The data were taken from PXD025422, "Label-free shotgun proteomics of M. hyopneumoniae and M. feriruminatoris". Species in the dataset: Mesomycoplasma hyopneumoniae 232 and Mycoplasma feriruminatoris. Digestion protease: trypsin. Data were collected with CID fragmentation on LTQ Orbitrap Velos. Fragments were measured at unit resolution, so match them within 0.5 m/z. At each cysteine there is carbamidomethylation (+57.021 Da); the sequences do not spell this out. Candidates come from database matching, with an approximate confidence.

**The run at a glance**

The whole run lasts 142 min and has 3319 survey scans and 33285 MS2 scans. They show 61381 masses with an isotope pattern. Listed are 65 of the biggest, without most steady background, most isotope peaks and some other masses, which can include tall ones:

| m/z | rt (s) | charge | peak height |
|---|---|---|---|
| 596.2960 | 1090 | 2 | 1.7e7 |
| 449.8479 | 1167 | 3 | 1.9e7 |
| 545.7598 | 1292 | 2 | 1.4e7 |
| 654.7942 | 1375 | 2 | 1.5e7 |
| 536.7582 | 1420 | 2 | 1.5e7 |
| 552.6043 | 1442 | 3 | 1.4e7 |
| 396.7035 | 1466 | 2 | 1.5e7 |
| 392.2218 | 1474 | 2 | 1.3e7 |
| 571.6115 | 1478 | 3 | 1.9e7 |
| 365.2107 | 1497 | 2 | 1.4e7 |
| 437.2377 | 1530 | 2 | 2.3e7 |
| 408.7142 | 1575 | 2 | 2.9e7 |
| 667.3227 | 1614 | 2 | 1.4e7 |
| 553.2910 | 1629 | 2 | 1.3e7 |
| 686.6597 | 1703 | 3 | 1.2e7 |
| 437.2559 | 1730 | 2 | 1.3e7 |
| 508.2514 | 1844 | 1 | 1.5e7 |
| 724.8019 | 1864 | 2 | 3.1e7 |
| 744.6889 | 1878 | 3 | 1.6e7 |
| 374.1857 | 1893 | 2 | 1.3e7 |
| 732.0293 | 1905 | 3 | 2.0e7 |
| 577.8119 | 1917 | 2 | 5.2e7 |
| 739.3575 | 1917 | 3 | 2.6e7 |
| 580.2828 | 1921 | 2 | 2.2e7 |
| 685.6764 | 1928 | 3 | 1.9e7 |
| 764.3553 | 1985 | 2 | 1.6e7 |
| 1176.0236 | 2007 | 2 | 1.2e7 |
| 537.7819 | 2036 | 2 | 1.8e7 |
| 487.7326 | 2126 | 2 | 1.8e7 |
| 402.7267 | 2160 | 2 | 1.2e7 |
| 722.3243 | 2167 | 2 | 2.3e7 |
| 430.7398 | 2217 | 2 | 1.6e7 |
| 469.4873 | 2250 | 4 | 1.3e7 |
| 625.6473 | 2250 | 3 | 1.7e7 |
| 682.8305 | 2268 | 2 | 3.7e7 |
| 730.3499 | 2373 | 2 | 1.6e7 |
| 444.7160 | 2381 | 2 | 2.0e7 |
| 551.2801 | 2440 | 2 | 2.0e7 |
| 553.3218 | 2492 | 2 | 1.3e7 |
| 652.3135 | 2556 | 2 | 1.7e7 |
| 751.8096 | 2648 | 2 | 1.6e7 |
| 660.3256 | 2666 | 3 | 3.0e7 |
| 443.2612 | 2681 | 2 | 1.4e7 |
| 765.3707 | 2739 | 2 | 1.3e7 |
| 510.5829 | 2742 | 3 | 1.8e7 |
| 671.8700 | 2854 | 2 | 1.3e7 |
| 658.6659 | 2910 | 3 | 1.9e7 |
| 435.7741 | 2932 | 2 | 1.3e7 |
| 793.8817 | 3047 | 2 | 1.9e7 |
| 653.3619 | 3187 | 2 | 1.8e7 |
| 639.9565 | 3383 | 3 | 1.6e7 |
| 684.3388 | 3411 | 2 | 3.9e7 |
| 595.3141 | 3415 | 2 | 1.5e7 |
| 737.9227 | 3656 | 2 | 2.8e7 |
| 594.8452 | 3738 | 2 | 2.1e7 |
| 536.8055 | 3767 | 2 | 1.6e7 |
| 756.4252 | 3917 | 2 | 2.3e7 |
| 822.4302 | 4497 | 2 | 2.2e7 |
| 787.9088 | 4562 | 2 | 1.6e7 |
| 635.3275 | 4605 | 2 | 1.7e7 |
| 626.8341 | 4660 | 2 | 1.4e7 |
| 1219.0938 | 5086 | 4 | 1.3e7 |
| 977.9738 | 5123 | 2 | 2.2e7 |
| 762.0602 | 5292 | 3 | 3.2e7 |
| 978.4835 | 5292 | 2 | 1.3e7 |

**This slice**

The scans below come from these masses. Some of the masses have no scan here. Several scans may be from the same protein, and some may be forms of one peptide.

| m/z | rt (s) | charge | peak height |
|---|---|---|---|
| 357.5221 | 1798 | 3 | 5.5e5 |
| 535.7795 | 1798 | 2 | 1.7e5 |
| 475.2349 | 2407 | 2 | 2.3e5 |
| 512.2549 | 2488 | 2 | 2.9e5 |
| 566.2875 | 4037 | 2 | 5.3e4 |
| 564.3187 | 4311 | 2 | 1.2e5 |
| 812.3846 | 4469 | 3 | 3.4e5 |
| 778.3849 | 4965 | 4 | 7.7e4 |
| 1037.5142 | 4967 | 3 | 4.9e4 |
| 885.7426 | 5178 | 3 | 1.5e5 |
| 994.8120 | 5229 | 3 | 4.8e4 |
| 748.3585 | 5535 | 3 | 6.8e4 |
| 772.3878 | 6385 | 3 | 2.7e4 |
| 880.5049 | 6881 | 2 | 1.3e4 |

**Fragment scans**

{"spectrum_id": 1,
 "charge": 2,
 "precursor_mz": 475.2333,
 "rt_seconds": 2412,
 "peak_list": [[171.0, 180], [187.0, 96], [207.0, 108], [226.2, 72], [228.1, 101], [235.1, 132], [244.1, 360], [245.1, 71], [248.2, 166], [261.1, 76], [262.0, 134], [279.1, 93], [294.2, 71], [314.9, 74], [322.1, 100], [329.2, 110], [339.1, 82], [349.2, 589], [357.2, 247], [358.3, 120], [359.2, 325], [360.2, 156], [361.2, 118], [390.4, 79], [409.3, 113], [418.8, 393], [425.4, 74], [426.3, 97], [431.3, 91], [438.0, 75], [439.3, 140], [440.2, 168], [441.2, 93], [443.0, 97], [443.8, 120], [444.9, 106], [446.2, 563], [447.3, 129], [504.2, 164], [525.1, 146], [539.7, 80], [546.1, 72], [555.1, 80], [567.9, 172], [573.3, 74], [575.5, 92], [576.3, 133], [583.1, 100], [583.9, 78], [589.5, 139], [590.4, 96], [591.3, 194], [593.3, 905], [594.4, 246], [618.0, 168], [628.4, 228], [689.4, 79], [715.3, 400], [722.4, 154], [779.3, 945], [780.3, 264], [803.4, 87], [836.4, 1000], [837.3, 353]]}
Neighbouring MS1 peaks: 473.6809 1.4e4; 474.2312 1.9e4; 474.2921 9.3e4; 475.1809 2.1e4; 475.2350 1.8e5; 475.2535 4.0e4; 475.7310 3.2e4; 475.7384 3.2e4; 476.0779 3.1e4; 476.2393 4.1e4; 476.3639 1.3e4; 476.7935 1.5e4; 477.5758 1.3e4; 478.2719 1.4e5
ID: LGGEFSPDK, 0.99
From: RNA polymerase sigma factor (rpoD, Q601Y8, Mesomycoplasma hyopneumoniae)
What each peak is: y(8) = 836.4 | y(7) = 779.3 | y(5) = 593.3 | y(4) = 446.2 | y(8)++ = 418.8 | y(2)-H2O = 244.1 | y(8) isotope = 837.3 | y(3) = 359.2 | y(7) isotope = 780.3 | b(4) = 357.2 | y(5) isotope = 594.4 | b(6) = 591.3 | b(2) = 171.0 | b(5) = 504.2 | y(6) = 722.4 | y(2) = 262.0 | y(4) isotope = 447.3 | b(3) = 228.1 | b(8) = 803.4 | b(4)-H2O = 339.1 | y(7)++ = 390.4 | b(6)-H2O = 573.3

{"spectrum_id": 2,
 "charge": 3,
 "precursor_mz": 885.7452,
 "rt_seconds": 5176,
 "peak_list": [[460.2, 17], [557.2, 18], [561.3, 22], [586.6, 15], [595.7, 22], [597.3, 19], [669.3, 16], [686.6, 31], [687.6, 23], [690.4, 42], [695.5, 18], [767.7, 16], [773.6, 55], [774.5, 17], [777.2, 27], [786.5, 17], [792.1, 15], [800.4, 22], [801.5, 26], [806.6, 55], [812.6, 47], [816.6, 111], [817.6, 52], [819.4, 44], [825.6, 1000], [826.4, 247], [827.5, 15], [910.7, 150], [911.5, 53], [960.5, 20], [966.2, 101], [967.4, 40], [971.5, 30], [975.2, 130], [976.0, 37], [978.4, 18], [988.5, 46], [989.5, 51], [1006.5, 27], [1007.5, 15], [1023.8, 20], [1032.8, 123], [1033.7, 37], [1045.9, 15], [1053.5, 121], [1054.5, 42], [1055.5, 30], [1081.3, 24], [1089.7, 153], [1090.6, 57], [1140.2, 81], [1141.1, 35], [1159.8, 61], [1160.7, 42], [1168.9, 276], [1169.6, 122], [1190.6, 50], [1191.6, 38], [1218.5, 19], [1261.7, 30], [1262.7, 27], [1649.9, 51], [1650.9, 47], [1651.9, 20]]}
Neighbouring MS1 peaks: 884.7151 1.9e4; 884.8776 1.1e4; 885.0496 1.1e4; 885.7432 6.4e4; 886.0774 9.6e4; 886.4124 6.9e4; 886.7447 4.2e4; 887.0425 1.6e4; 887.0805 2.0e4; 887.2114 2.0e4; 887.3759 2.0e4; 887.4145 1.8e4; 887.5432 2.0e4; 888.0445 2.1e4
ID: YGVGTNDEGIPYQAHSFEELAAMR, 0.99
From: RNA polymerase sigma factor (rpoD, Q601Y8, Mesomycoplasma hyopneumoniae)
What each peak is: y(14)++ = 825.6 | y(21)++ = 1168.9 | y(19)++ = 1089.7 | y(16)++ = 910.7 | y(17)++ = 975.2 | y(18)++ = 1032.8 | y(9) = 1053.5 | y(14)-H2O++ = 816.6 | y(20)++ or b(21)++ = 1140.2 | y(10) = 1190.6 | b(10)-H2O = 988.5 | y(7) = 819.4 | y(9) isotope = 1054.5 | y(6) = 690.4 | y(10) isotope = 1191.6 | y(11) = 1261.7 | b(10) = 1006.5 | y(11) isotope = 1262.7 | y(7)-H2O = 801.5 | y(5) = 561.3 | b(10) isotope = 1007.5

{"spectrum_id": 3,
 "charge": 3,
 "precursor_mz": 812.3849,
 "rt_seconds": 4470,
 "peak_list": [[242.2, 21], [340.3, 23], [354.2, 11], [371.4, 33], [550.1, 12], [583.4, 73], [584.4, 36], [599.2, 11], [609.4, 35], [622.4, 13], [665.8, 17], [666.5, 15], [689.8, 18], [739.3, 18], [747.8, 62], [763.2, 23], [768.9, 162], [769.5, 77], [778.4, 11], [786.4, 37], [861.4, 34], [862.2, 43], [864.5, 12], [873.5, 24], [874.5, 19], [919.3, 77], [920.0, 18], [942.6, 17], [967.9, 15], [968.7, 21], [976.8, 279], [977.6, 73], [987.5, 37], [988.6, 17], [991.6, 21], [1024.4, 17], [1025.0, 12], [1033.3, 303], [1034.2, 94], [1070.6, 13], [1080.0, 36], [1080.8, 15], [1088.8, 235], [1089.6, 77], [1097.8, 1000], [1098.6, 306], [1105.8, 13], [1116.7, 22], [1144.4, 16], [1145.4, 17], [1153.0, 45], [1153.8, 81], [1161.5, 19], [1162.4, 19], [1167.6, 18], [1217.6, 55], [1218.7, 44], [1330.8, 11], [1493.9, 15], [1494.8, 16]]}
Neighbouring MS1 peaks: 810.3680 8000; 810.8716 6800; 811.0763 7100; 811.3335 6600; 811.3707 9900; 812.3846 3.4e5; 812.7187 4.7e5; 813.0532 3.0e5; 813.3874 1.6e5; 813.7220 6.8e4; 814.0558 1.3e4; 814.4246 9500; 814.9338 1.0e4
ID: IQEIDDLDYITENSPNQYHK, 0.99
From: RNA polymerase sigma factor (rpoD, Q601Y8, Mesomycoplasma hyopneumoniae)
What each peak is: y(18)++ = 1097.8 | y(17)++ = 1033.3 | y(16)++ = 976.8 | y(18)-H2O++ = 1088.8 | y(19)-H2O+++ = 768.9 | y(15)++ = 919.3 | y(6)-NH3 = 769.5 | y(10) = 1217.6 | b(10) = 1218.7 | y(8) = 987.5 | y(6) = 786.4 | y(10)++ = 609.4 | y(14)++ = 861.4 | b(3) = 371.4 | y(7) = 873.5 | y(9) = 1116.7 | b(2) = 242.2 | y(8) isotope = 988.6 | y(11) = 1330.8

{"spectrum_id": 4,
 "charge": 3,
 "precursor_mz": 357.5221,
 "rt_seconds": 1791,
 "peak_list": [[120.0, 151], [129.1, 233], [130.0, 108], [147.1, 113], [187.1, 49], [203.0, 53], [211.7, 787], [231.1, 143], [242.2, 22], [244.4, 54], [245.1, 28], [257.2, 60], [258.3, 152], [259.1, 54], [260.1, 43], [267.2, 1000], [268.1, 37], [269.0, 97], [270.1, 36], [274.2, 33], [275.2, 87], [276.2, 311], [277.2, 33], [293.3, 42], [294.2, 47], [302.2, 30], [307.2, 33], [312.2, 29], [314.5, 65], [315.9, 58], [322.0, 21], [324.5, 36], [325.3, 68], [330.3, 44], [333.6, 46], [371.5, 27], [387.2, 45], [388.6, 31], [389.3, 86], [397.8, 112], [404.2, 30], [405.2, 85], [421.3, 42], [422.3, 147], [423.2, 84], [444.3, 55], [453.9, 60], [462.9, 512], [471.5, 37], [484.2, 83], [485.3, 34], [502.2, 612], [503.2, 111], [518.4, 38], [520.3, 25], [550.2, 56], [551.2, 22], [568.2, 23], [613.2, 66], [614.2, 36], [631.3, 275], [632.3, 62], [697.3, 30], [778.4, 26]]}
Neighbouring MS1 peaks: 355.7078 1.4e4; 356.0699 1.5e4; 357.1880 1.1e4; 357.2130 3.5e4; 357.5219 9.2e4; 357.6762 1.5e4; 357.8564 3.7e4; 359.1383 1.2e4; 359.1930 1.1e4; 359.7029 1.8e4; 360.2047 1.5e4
ID: EYEFIIEK, 0.90; alternatively EFKDEFKK, 0.05
The evidence is split between these peptides.
From: RNA polymerase sigma factor (rpoD, Q601Y8, Mesomycoplasma hyopneumoniae)
What each peak is (best match): b(3)++ = 211.7 | y(4) = 502.2 | b(7)++ = 462.9 | y(2) = 276.2 | y(1)-H2O = 129.1 | immonium F = 120.0 | b(3) = 422.3 | y(1) = 147.1 | y(4) isotope = 503.2 | b(2)-H2O = 275.2 | y(3) = 389.3 | y(5)++ = 325.3 | b(2) = 293.3 | y(7)++ = 471.5 | b(3)-H2O = 404.2

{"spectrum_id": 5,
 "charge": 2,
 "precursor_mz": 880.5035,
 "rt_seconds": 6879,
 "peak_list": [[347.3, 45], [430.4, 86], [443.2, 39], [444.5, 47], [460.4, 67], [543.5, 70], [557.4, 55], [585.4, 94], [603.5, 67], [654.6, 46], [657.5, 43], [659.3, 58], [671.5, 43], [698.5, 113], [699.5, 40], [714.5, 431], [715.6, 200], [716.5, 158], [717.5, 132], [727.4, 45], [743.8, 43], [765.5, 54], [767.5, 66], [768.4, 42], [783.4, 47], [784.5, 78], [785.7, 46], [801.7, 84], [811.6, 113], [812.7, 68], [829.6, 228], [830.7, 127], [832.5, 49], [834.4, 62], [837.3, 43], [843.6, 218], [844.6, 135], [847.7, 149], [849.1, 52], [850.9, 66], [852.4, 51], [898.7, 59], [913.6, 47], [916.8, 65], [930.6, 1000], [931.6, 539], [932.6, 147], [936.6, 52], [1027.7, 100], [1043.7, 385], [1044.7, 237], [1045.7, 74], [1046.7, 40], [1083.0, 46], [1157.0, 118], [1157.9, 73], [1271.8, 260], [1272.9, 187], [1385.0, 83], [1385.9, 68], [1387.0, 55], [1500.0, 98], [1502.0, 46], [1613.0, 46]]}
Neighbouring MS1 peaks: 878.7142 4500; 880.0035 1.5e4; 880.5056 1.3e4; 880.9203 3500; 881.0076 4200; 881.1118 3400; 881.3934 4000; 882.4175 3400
ID: GLGFIDLISEGNLGIIK at M+1, 0.99
From: RNA polymerase sigma factor (rpoD, Q601Y8, Mesomycoplasma hyopneumoniae)
What each peak is: y(9) = 930.6 | y(9) isotope = 931.6 | y(7) = 714.5 | y(10) = 1043.7 | y(12) = 1271.8 | y(10) isotope = 1044.7 | b(8) = 829.6 | y(8) = 843.6 | y(7) isotope = 715.6 | y(12) isotope = 1272.9 | b(7) = 716.5 | y(8) isotope = 844.6 | b(8) isotope = 830.7 | y(11) = 1157.0 | b(8)-H2O = 811.6 | b(7)-H2O = 698.5 | b(10)-H2O = 1027.7 | b(15) = 1500.0 | b(6)-H2O = 585.4 | y(4) = 430.4 | y(13) = 1385.0 | y(11) isotope = 1157.9 | y(5) = 543.5 | b(8)-H2O isotope = 812.7 | y(13) isotope = 1385.9 | a(5) = 460.4 | b(6) = 603.5 | b(9) = 916.8 | b(9)-H2O = 898.7 | y(9)-NH3 = 913.6 | b(16) = 1613.0 | a(4) = 347.3 | y(6) = 657.5

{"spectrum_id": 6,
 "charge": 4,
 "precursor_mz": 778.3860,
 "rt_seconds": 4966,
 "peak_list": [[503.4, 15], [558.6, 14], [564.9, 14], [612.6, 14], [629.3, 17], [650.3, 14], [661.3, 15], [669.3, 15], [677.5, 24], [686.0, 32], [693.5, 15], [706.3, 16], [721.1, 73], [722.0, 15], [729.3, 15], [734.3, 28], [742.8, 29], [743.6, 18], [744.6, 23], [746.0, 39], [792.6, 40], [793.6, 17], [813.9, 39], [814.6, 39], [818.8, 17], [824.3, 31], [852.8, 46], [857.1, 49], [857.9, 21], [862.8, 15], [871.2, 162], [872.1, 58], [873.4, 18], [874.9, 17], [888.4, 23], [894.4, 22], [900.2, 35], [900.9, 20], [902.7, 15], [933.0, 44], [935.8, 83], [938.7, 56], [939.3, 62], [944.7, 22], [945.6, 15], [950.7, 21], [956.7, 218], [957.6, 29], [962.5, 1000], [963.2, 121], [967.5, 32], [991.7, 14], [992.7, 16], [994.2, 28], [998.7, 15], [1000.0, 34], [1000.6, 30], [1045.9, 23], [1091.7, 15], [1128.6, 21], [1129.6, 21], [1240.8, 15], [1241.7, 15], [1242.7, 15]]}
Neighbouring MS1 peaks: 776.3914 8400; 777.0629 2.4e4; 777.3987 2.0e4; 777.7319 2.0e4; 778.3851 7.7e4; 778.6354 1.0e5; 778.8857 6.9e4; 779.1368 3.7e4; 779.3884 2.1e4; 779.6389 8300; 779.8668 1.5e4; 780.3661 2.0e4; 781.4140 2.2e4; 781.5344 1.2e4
ID: IIADEVDKEDLENVSSFDFAEQINNKK, 0.99
From: RNA polymerase sigma factor (rpoD, Q601Y8, Mesomycoplasma hyopneumoniae)
What each peak is: y(25)+++ = 962.5 | y(15)++ = 871.2 | y(16)++ = 935.8 | b(14)++ = 792.6 | y(14)++ = 813.9 | b(12)++ = 686.0 | b(13)++ = 742.8 | y(6) = 744.6 | b(10) = 1128.6

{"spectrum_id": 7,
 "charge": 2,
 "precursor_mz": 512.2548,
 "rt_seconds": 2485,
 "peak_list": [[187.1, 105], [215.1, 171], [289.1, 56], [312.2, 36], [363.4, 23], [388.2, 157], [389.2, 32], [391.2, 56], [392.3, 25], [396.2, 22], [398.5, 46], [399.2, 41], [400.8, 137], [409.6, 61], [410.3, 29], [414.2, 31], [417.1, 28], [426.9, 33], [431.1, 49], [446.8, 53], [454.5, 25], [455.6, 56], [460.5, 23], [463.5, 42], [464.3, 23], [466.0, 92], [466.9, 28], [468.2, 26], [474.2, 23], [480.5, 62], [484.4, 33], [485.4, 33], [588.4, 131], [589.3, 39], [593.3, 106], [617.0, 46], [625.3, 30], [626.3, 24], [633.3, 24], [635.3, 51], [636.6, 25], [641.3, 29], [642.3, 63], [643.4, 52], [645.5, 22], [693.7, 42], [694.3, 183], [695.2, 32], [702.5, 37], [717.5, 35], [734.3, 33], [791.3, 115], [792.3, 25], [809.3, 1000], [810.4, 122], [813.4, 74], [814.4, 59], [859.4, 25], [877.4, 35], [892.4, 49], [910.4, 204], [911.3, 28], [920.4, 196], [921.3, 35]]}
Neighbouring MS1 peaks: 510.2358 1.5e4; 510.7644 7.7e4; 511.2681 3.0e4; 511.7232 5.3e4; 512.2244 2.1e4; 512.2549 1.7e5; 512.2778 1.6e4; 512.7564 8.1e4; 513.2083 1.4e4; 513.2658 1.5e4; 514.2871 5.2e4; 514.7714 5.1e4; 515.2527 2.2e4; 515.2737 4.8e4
ID: LTDTSDMIK, 0.95
From: RNA polymerase sigma factor (rpoD, Q601Y8, Mesomycoplasma hyopneumoniae)
What each peak is: y(7) = 809.3 | y(8) = 910.4 | y(6) = 694.3 | b(2) = 215.1 | y(7) isotope = 810.4 | y(7)-H2O = 791.3 | y(5) = 593.3 | a(2) = 187.1 | y(3) = 391.2 | y(8)-H2O = 892.4 | b(4) = 431.1 | b(3)-H2O = 312.2 | b(8) = 877.4 | y(6) isotope = 695.2 | y(8) isotope = 911.3 | b(8)-H2O = 859.4 | b(6) = 633.3

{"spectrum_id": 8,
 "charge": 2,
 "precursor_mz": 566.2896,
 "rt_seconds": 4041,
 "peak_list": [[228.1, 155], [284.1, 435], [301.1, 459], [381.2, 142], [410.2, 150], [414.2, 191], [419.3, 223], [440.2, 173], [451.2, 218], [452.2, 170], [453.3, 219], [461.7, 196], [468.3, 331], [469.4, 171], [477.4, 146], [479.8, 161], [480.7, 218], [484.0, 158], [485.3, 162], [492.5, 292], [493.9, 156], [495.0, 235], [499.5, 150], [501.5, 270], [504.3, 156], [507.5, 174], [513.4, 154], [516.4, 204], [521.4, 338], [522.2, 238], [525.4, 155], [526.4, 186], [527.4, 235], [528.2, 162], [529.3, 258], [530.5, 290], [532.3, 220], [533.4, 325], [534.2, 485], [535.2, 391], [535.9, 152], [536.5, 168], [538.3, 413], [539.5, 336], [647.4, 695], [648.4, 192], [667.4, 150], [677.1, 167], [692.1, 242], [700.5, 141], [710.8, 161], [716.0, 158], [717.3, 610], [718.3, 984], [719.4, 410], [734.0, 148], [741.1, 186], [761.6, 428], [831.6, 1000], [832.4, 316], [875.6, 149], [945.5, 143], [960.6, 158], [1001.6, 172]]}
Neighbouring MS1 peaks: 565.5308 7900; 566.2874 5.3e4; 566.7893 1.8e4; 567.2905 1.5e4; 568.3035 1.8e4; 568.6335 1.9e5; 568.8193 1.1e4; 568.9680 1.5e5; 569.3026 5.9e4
ID: WNLAIEEEK, 0.80
From: RNA polymerase sigma factor (rpoD, Q601Y8, Mesomycoplasma hyopneumoniae), if the peptide is right
What each peak is: y(7) = 831.6 | y(6) = 718.3 | y(5) = 647.4 | y(4) = 534.2 | b(2) = 301.1 | b(2)-NH3 = 284.1 | y(6) isotope = 719.4 | b(4)-NH3 = 468.3 | y(7) isotope = 832.4 | y(5) isotope = 648.4 | b(3) = 414.2 | b(4) = 485.3 | y(8) = 945.5

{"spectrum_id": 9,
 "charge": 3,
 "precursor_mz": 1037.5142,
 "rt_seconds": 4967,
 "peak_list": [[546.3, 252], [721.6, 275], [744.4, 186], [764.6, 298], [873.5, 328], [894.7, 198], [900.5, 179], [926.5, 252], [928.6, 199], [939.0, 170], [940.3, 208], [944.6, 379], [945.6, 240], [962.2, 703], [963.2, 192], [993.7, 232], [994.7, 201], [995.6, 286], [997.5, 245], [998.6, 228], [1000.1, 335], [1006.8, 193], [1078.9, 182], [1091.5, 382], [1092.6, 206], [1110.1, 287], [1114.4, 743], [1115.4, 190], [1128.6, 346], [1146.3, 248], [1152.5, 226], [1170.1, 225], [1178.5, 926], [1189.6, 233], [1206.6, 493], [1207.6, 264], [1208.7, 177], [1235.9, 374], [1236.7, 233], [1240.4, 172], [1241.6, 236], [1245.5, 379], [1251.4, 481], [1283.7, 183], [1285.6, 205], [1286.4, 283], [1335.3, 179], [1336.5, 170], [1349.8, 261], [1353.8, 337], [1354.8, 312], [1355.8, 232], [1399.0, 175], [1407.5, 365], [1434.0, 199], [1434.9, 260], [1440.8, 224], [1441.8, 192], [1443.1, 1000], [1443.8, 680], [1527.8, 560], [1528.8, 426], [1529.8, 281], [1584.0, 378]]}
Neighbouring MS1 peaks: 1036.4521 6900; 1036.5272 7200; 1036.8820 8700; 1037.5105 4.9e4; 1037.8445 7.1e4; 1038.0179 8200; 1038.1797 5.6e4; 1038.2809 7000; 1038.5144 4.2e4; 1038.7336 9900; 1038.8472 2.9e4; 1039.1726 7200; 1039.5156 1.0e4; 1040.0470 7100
The same neutral mass as scan 6, at another charge and at about the same time. The peaks in common include that scan's b(10), y(6) and y(25)+++.
ID: IIADEVDKEDLENVSSFDFAEQINNKK, 0.99
From: RNA polymerase sigma factor (rpoD, Q601Y8, Mesomycoplasma hyopneumoniae)
What each peak is: y(25)++ = 1443.1 | y(20)++ = 1178.5 | y(19)++ = 1114.4 | y(25)+++ = 962.2 | y(13) = 1527.8 | y(10) = 1206.6 | y(13) isotope = 1528.8 | y(9) = 1091.5 | y(8) = 944.6 | y(21)++ = 1235.9 | y(24)++ = 1407.5 | b(10) = 1128.6 | y(11) = 1353.8 | y(26)+++ = 1000.1 | y(7) = 873.5 | y(11) isotope = 1354.8 | y(13)++ = 764.6 | b(9)-H2O = 995.6 | y(10) isotope = 1207.6 | y(23)++ = 1349.8 | y(9)++ = 546.3 | y(16)-H2O++ or y(8)-H2O = 926.5 | y(8) isotope = 945.6 | b(11) = 1241.6 | y(10)-NH3 = 1189.6 | y(12) = 1440.8 | y(9) isotope = 1092.6 | y(22)++ = 1285.6 | y(12) isotope = 1441.8 | y(6) = 744.4 | y(23)+++ = 900.5

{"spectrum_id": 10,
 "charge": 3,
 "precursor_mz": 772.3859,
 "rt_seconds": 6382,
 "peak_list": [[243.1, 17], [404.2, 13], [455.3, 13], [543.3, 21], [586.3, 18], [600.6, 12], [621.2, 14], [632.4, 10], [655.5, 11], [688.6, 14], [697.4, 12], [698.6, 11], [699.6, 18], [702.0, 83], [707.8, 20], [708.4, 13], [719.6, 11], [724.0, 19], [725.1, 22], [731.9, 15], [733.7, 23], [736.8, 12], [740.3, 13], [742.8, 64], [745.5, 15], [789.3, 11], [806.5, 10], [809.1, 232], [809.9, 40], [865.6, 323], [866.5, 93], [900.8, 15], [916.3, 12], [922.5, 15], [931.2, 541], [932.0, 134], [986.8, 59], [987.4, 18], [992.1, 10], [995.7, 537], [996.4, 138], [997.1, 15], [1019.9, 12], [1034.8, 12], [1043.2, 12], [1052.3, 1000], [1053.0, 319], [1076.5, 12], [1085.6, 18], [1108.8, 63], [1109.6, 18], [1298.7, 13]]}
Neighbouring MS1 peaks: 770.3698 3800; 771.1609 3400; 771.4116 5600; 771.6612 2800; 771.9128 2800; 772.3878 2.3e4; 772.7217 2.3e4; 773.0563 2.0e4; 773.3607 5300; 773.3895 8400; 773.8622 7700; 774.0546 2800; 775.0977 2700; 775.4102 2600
ID: VLLEMIDSTLDYDERDFIK, 0.99
From: RNA polymerase sigma factor (rpoD, Q601Y8, Mesomycoplasma hyopneumoniae)
What each peak is: y(17)++ = 1052.3 | y(15)++ = 931.2 | y(16)++ = 995.7 | y(14)++ = 865.6 | y(13)++ = 809.1 | y(17)+++ = 702.0 | y(18)++ = 1108.8 | y(8)++ = 543.3

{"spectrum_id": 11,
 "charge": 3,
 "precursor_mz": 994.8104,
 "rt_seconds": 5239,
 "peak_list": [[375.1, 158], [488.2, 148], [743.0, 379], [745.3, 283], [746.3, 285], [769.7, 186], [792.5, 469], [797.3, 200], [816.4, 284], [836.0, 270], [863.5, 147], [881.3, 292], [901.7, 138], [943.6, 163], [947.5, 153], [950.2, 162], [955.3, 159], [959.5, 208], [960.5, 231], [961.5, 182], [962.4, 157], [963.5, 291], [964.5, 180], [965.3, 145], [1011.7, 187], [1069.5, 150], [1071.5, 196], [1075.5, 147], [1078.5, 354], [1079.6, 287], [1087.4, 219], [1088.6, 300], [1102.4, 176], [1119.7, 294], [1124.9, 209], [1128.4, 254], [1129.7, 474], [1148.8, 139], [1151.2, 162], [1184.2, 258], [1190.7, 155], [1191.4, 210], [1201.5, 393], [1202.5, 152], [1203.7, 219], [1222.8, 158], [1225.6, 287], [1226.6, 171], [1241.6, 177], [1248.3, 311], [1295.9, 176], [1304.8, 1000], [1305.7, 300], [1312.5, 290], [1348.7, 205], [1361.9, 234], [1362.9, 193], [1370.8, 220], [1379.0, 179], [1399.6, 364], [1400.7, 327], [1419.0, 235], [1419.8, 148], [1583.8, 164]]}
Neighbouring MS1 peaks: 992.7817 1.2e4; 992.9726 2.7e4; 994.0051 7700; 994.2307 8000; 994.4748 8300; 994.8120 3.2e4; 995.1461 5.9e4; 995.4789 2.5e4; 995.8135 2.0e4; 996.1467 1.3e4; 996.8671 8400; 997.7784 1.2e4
Relative to scan 6, the neutral mass is about 128.11 Da lighter. The peaks in common include scan 6's b(10), b(13)++ and b(14)++.
ID: IIADEVDKEDLENVSSFDFAEQINNK, 0.99
From: RNA polymerase sigma factor (rpoD, Q601Y8, Mesomycoplasma hyopneumoniae)
What each peak is: b(23)++ = 1304.8 | b(14)++ = 792.5 | b(13)++ = 743.0 | y(12) = 1399.6 | y(9) = 1078.5 | y(12) isotope = 1400.7 | b(22)++ = 1248.3 | b(20)++ = 1119.7 | y(8) = 963.5 | y(11) = 1312.5 | y(9) isotope = 1079.6 | y(10) = 1225.6 | y(7) = 816.4 | y(6) = 745.3 | b(15)++ = 836.0 | b(21)++ = 1184.2 | b(10) = 1128.4 | b(25)++ = 1419.0 | b(24)++ = 1361.9 | b(12) = 1370.8 | y(8) isotope = 964.5 | y(24)++ = 1379.0 | b(11) = 1241.6 | y(10) isotope = 1226.6 | b(14) = 1583.8 | y(3) = 375.1 | y(4) = 488.2

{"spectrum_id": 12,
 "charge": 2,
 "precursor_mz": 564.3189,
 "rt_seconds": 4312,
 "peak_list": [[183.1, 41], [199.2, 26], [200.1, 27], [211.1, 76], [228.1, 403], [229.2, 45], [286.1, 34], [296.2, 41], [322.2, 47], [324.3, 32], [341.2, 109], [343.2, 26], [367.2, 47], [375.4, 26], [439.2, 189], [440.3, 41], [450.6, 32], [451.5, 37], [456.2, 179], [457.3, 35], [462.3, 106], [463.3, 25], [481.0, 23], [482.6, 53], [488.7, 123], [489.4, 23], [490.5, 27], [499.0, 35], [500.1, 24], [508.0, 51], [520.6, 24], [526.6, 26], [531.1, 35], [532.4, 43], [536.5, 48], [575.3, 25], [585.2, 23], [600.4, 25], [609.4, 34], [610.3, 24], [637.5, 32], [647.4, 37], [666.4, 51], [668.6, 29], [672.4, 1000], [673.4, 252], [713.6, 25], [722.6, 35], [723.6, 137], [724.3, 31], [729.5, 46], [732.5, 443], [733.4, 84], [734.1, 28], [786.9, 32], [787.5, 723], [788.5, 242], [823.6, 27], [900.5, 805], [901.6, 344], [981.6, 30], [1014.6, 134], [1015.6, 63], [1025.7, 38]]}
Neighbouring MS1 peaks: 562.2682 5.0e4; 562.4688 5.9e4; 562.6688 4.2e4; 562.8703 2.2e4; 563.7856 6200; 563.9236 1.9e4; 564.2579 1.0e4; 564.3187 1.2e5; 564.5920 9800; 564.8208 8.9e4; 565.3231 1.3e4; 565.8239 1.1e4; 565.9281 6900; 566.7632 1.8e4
ID: INIDPISLDK, 0.99
From: RNA polymerase sigma factor (rpoD, Q601Y8, Mesomycoplasma hyopneumoniae)
What each peak is: y(6) = 672.4 | y(8) = 900.5 | y(7) = 787.5 | b(2) = 228.1 | y(8) isotope = 901.6 | y(6) isotope = 673.4 | y(7) isotope = 788.5 | b(4)-NH3 = 439.2 | b(4) = 456.2 | y(9) = 1014.6 | b(3) = 341.2 | y(4) = 462.3 | b(2)-NH3 = 211.1 | y(9) isotope = 1015.6 | b(6) = 666.4 | b(4)-NH3 isotope = 440.3 | b(4) isotope = 457.3 | b(3)-NH3 = 324.3 | b(9) = 981.6 | a(2) = 200.1 | y(3) = 375.4 | y(5) = 575.3 | y(4) isotope = 463.3

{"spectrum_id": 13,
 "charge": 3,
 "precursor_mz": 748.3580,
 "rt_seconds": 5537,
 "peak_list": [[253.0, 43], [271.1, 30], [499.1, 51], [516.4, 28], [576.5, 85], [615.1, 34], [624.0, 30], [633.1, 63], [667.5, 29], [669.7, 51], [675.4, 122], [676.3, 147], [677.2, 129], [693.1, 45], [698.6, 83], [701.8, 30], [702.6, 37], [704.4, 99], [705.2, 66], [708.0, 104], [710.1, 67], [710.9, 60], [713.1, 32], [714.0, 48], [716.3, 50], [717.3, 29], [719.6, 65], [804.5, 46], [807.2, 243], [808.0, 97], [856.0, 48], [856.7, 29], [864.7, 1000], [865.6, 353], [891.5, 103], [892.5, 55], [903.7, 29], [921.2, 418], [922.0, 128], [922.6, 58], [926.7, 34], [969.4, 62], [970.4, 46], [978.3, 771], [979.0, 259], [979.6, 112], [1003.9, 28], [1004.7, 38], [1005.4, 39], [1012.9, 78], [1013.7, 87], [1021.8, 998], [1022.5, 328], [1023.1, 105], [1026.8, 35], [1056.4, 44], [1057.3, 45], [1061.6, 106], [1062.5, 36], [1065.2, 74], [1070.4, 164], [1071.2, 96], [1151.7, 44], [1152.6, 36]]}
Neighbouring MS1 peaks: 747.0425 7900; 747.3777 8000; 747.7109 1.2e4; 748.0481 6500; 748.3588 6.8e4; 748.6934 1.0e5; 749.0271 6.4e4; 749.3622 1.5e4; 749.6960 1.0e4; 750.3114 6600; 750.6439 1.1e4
ID: NSSNLDNFSIFLSHDEIYK, 0.99
From: RNA polymerase sigma factor (rpoD, Q601Y8, Mesomycoplasma hyopneumoniae)
What each peak is: y(14)++ = 864.7 | y(17)++ = 1021.8 | y(16)++ = 978.3 | y(15)++ = 921.2 | y(13)++ = 807.2 | b(9) = 979.6 | y(7) = 891.5 | y(9)++ = 576.5 | y(18)++ = 1065.2 | y(10)++ = 633.1 | y(6) = 804.5 | y(9) = 1151.7 | y(8) = 1004.7 | y(9) isotope = 1152.6 | b(3)-H2O = 271.1 | b(5) = 516.4

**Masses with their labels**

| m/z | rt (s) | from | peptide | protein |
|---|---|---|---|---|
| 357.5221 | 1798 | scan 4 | EYEFIIEK | rpoD |
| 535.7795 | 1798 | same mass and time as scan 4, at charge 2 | EYEFIIEK | rpoD |
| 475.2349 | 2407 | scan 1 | LGGEFSPDK | rpoD |
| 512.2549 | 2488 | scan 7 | LTDTSDMIK | rpoD |
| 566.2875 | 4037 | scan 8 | WNLAIEEEK (uncertain) | rpoD, if the peptide is right |
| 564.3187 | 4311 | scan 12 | INIDPISLDK | rpoD |
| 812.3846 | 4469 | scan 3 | IQEIDDLDYITENSPNQYHK | rpoD |
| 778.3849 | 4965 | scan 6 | IIADEVDKEDLENVSSFDFAEQINNKK | rpoD |
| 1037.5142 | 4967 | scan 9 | IIADEVDKEDLENVSSFDFAEQINNKK | rpoD |
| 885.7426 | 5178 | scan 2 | YGVGTNDEGIPYQAHSFEELAAMR | rpoD |
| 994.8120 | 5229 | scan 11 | IIADEVDKEDLENVSSFDFAEQINNK | rpoD |
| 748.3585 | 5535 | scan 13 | NSSNLDNFSIFLSHDEIYK | rpoD |
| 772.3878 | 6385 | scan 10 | VLLEMIDSTLDYDERDFIK | rpoD |
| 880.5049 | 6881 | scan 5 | GLGFIDLISEGNLGIIK at M+1 | rpoD |

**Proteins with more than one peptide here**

- Scans 1, 2, 3, 4, 5, 6, 7, 9, 10, 11, 12 and 13: 11 peptides of RNA polymerase sigma factor (rpoD, Q601Y8, Mesomycoplasma hyopneumoniae). These scans cover residues 213-220, 235-253, 279-305, 356-375, 388-396, 454-470, 543-551, 558-567, 601-619 and 622-645 of its 676 residues. Scan 8 may belong here too.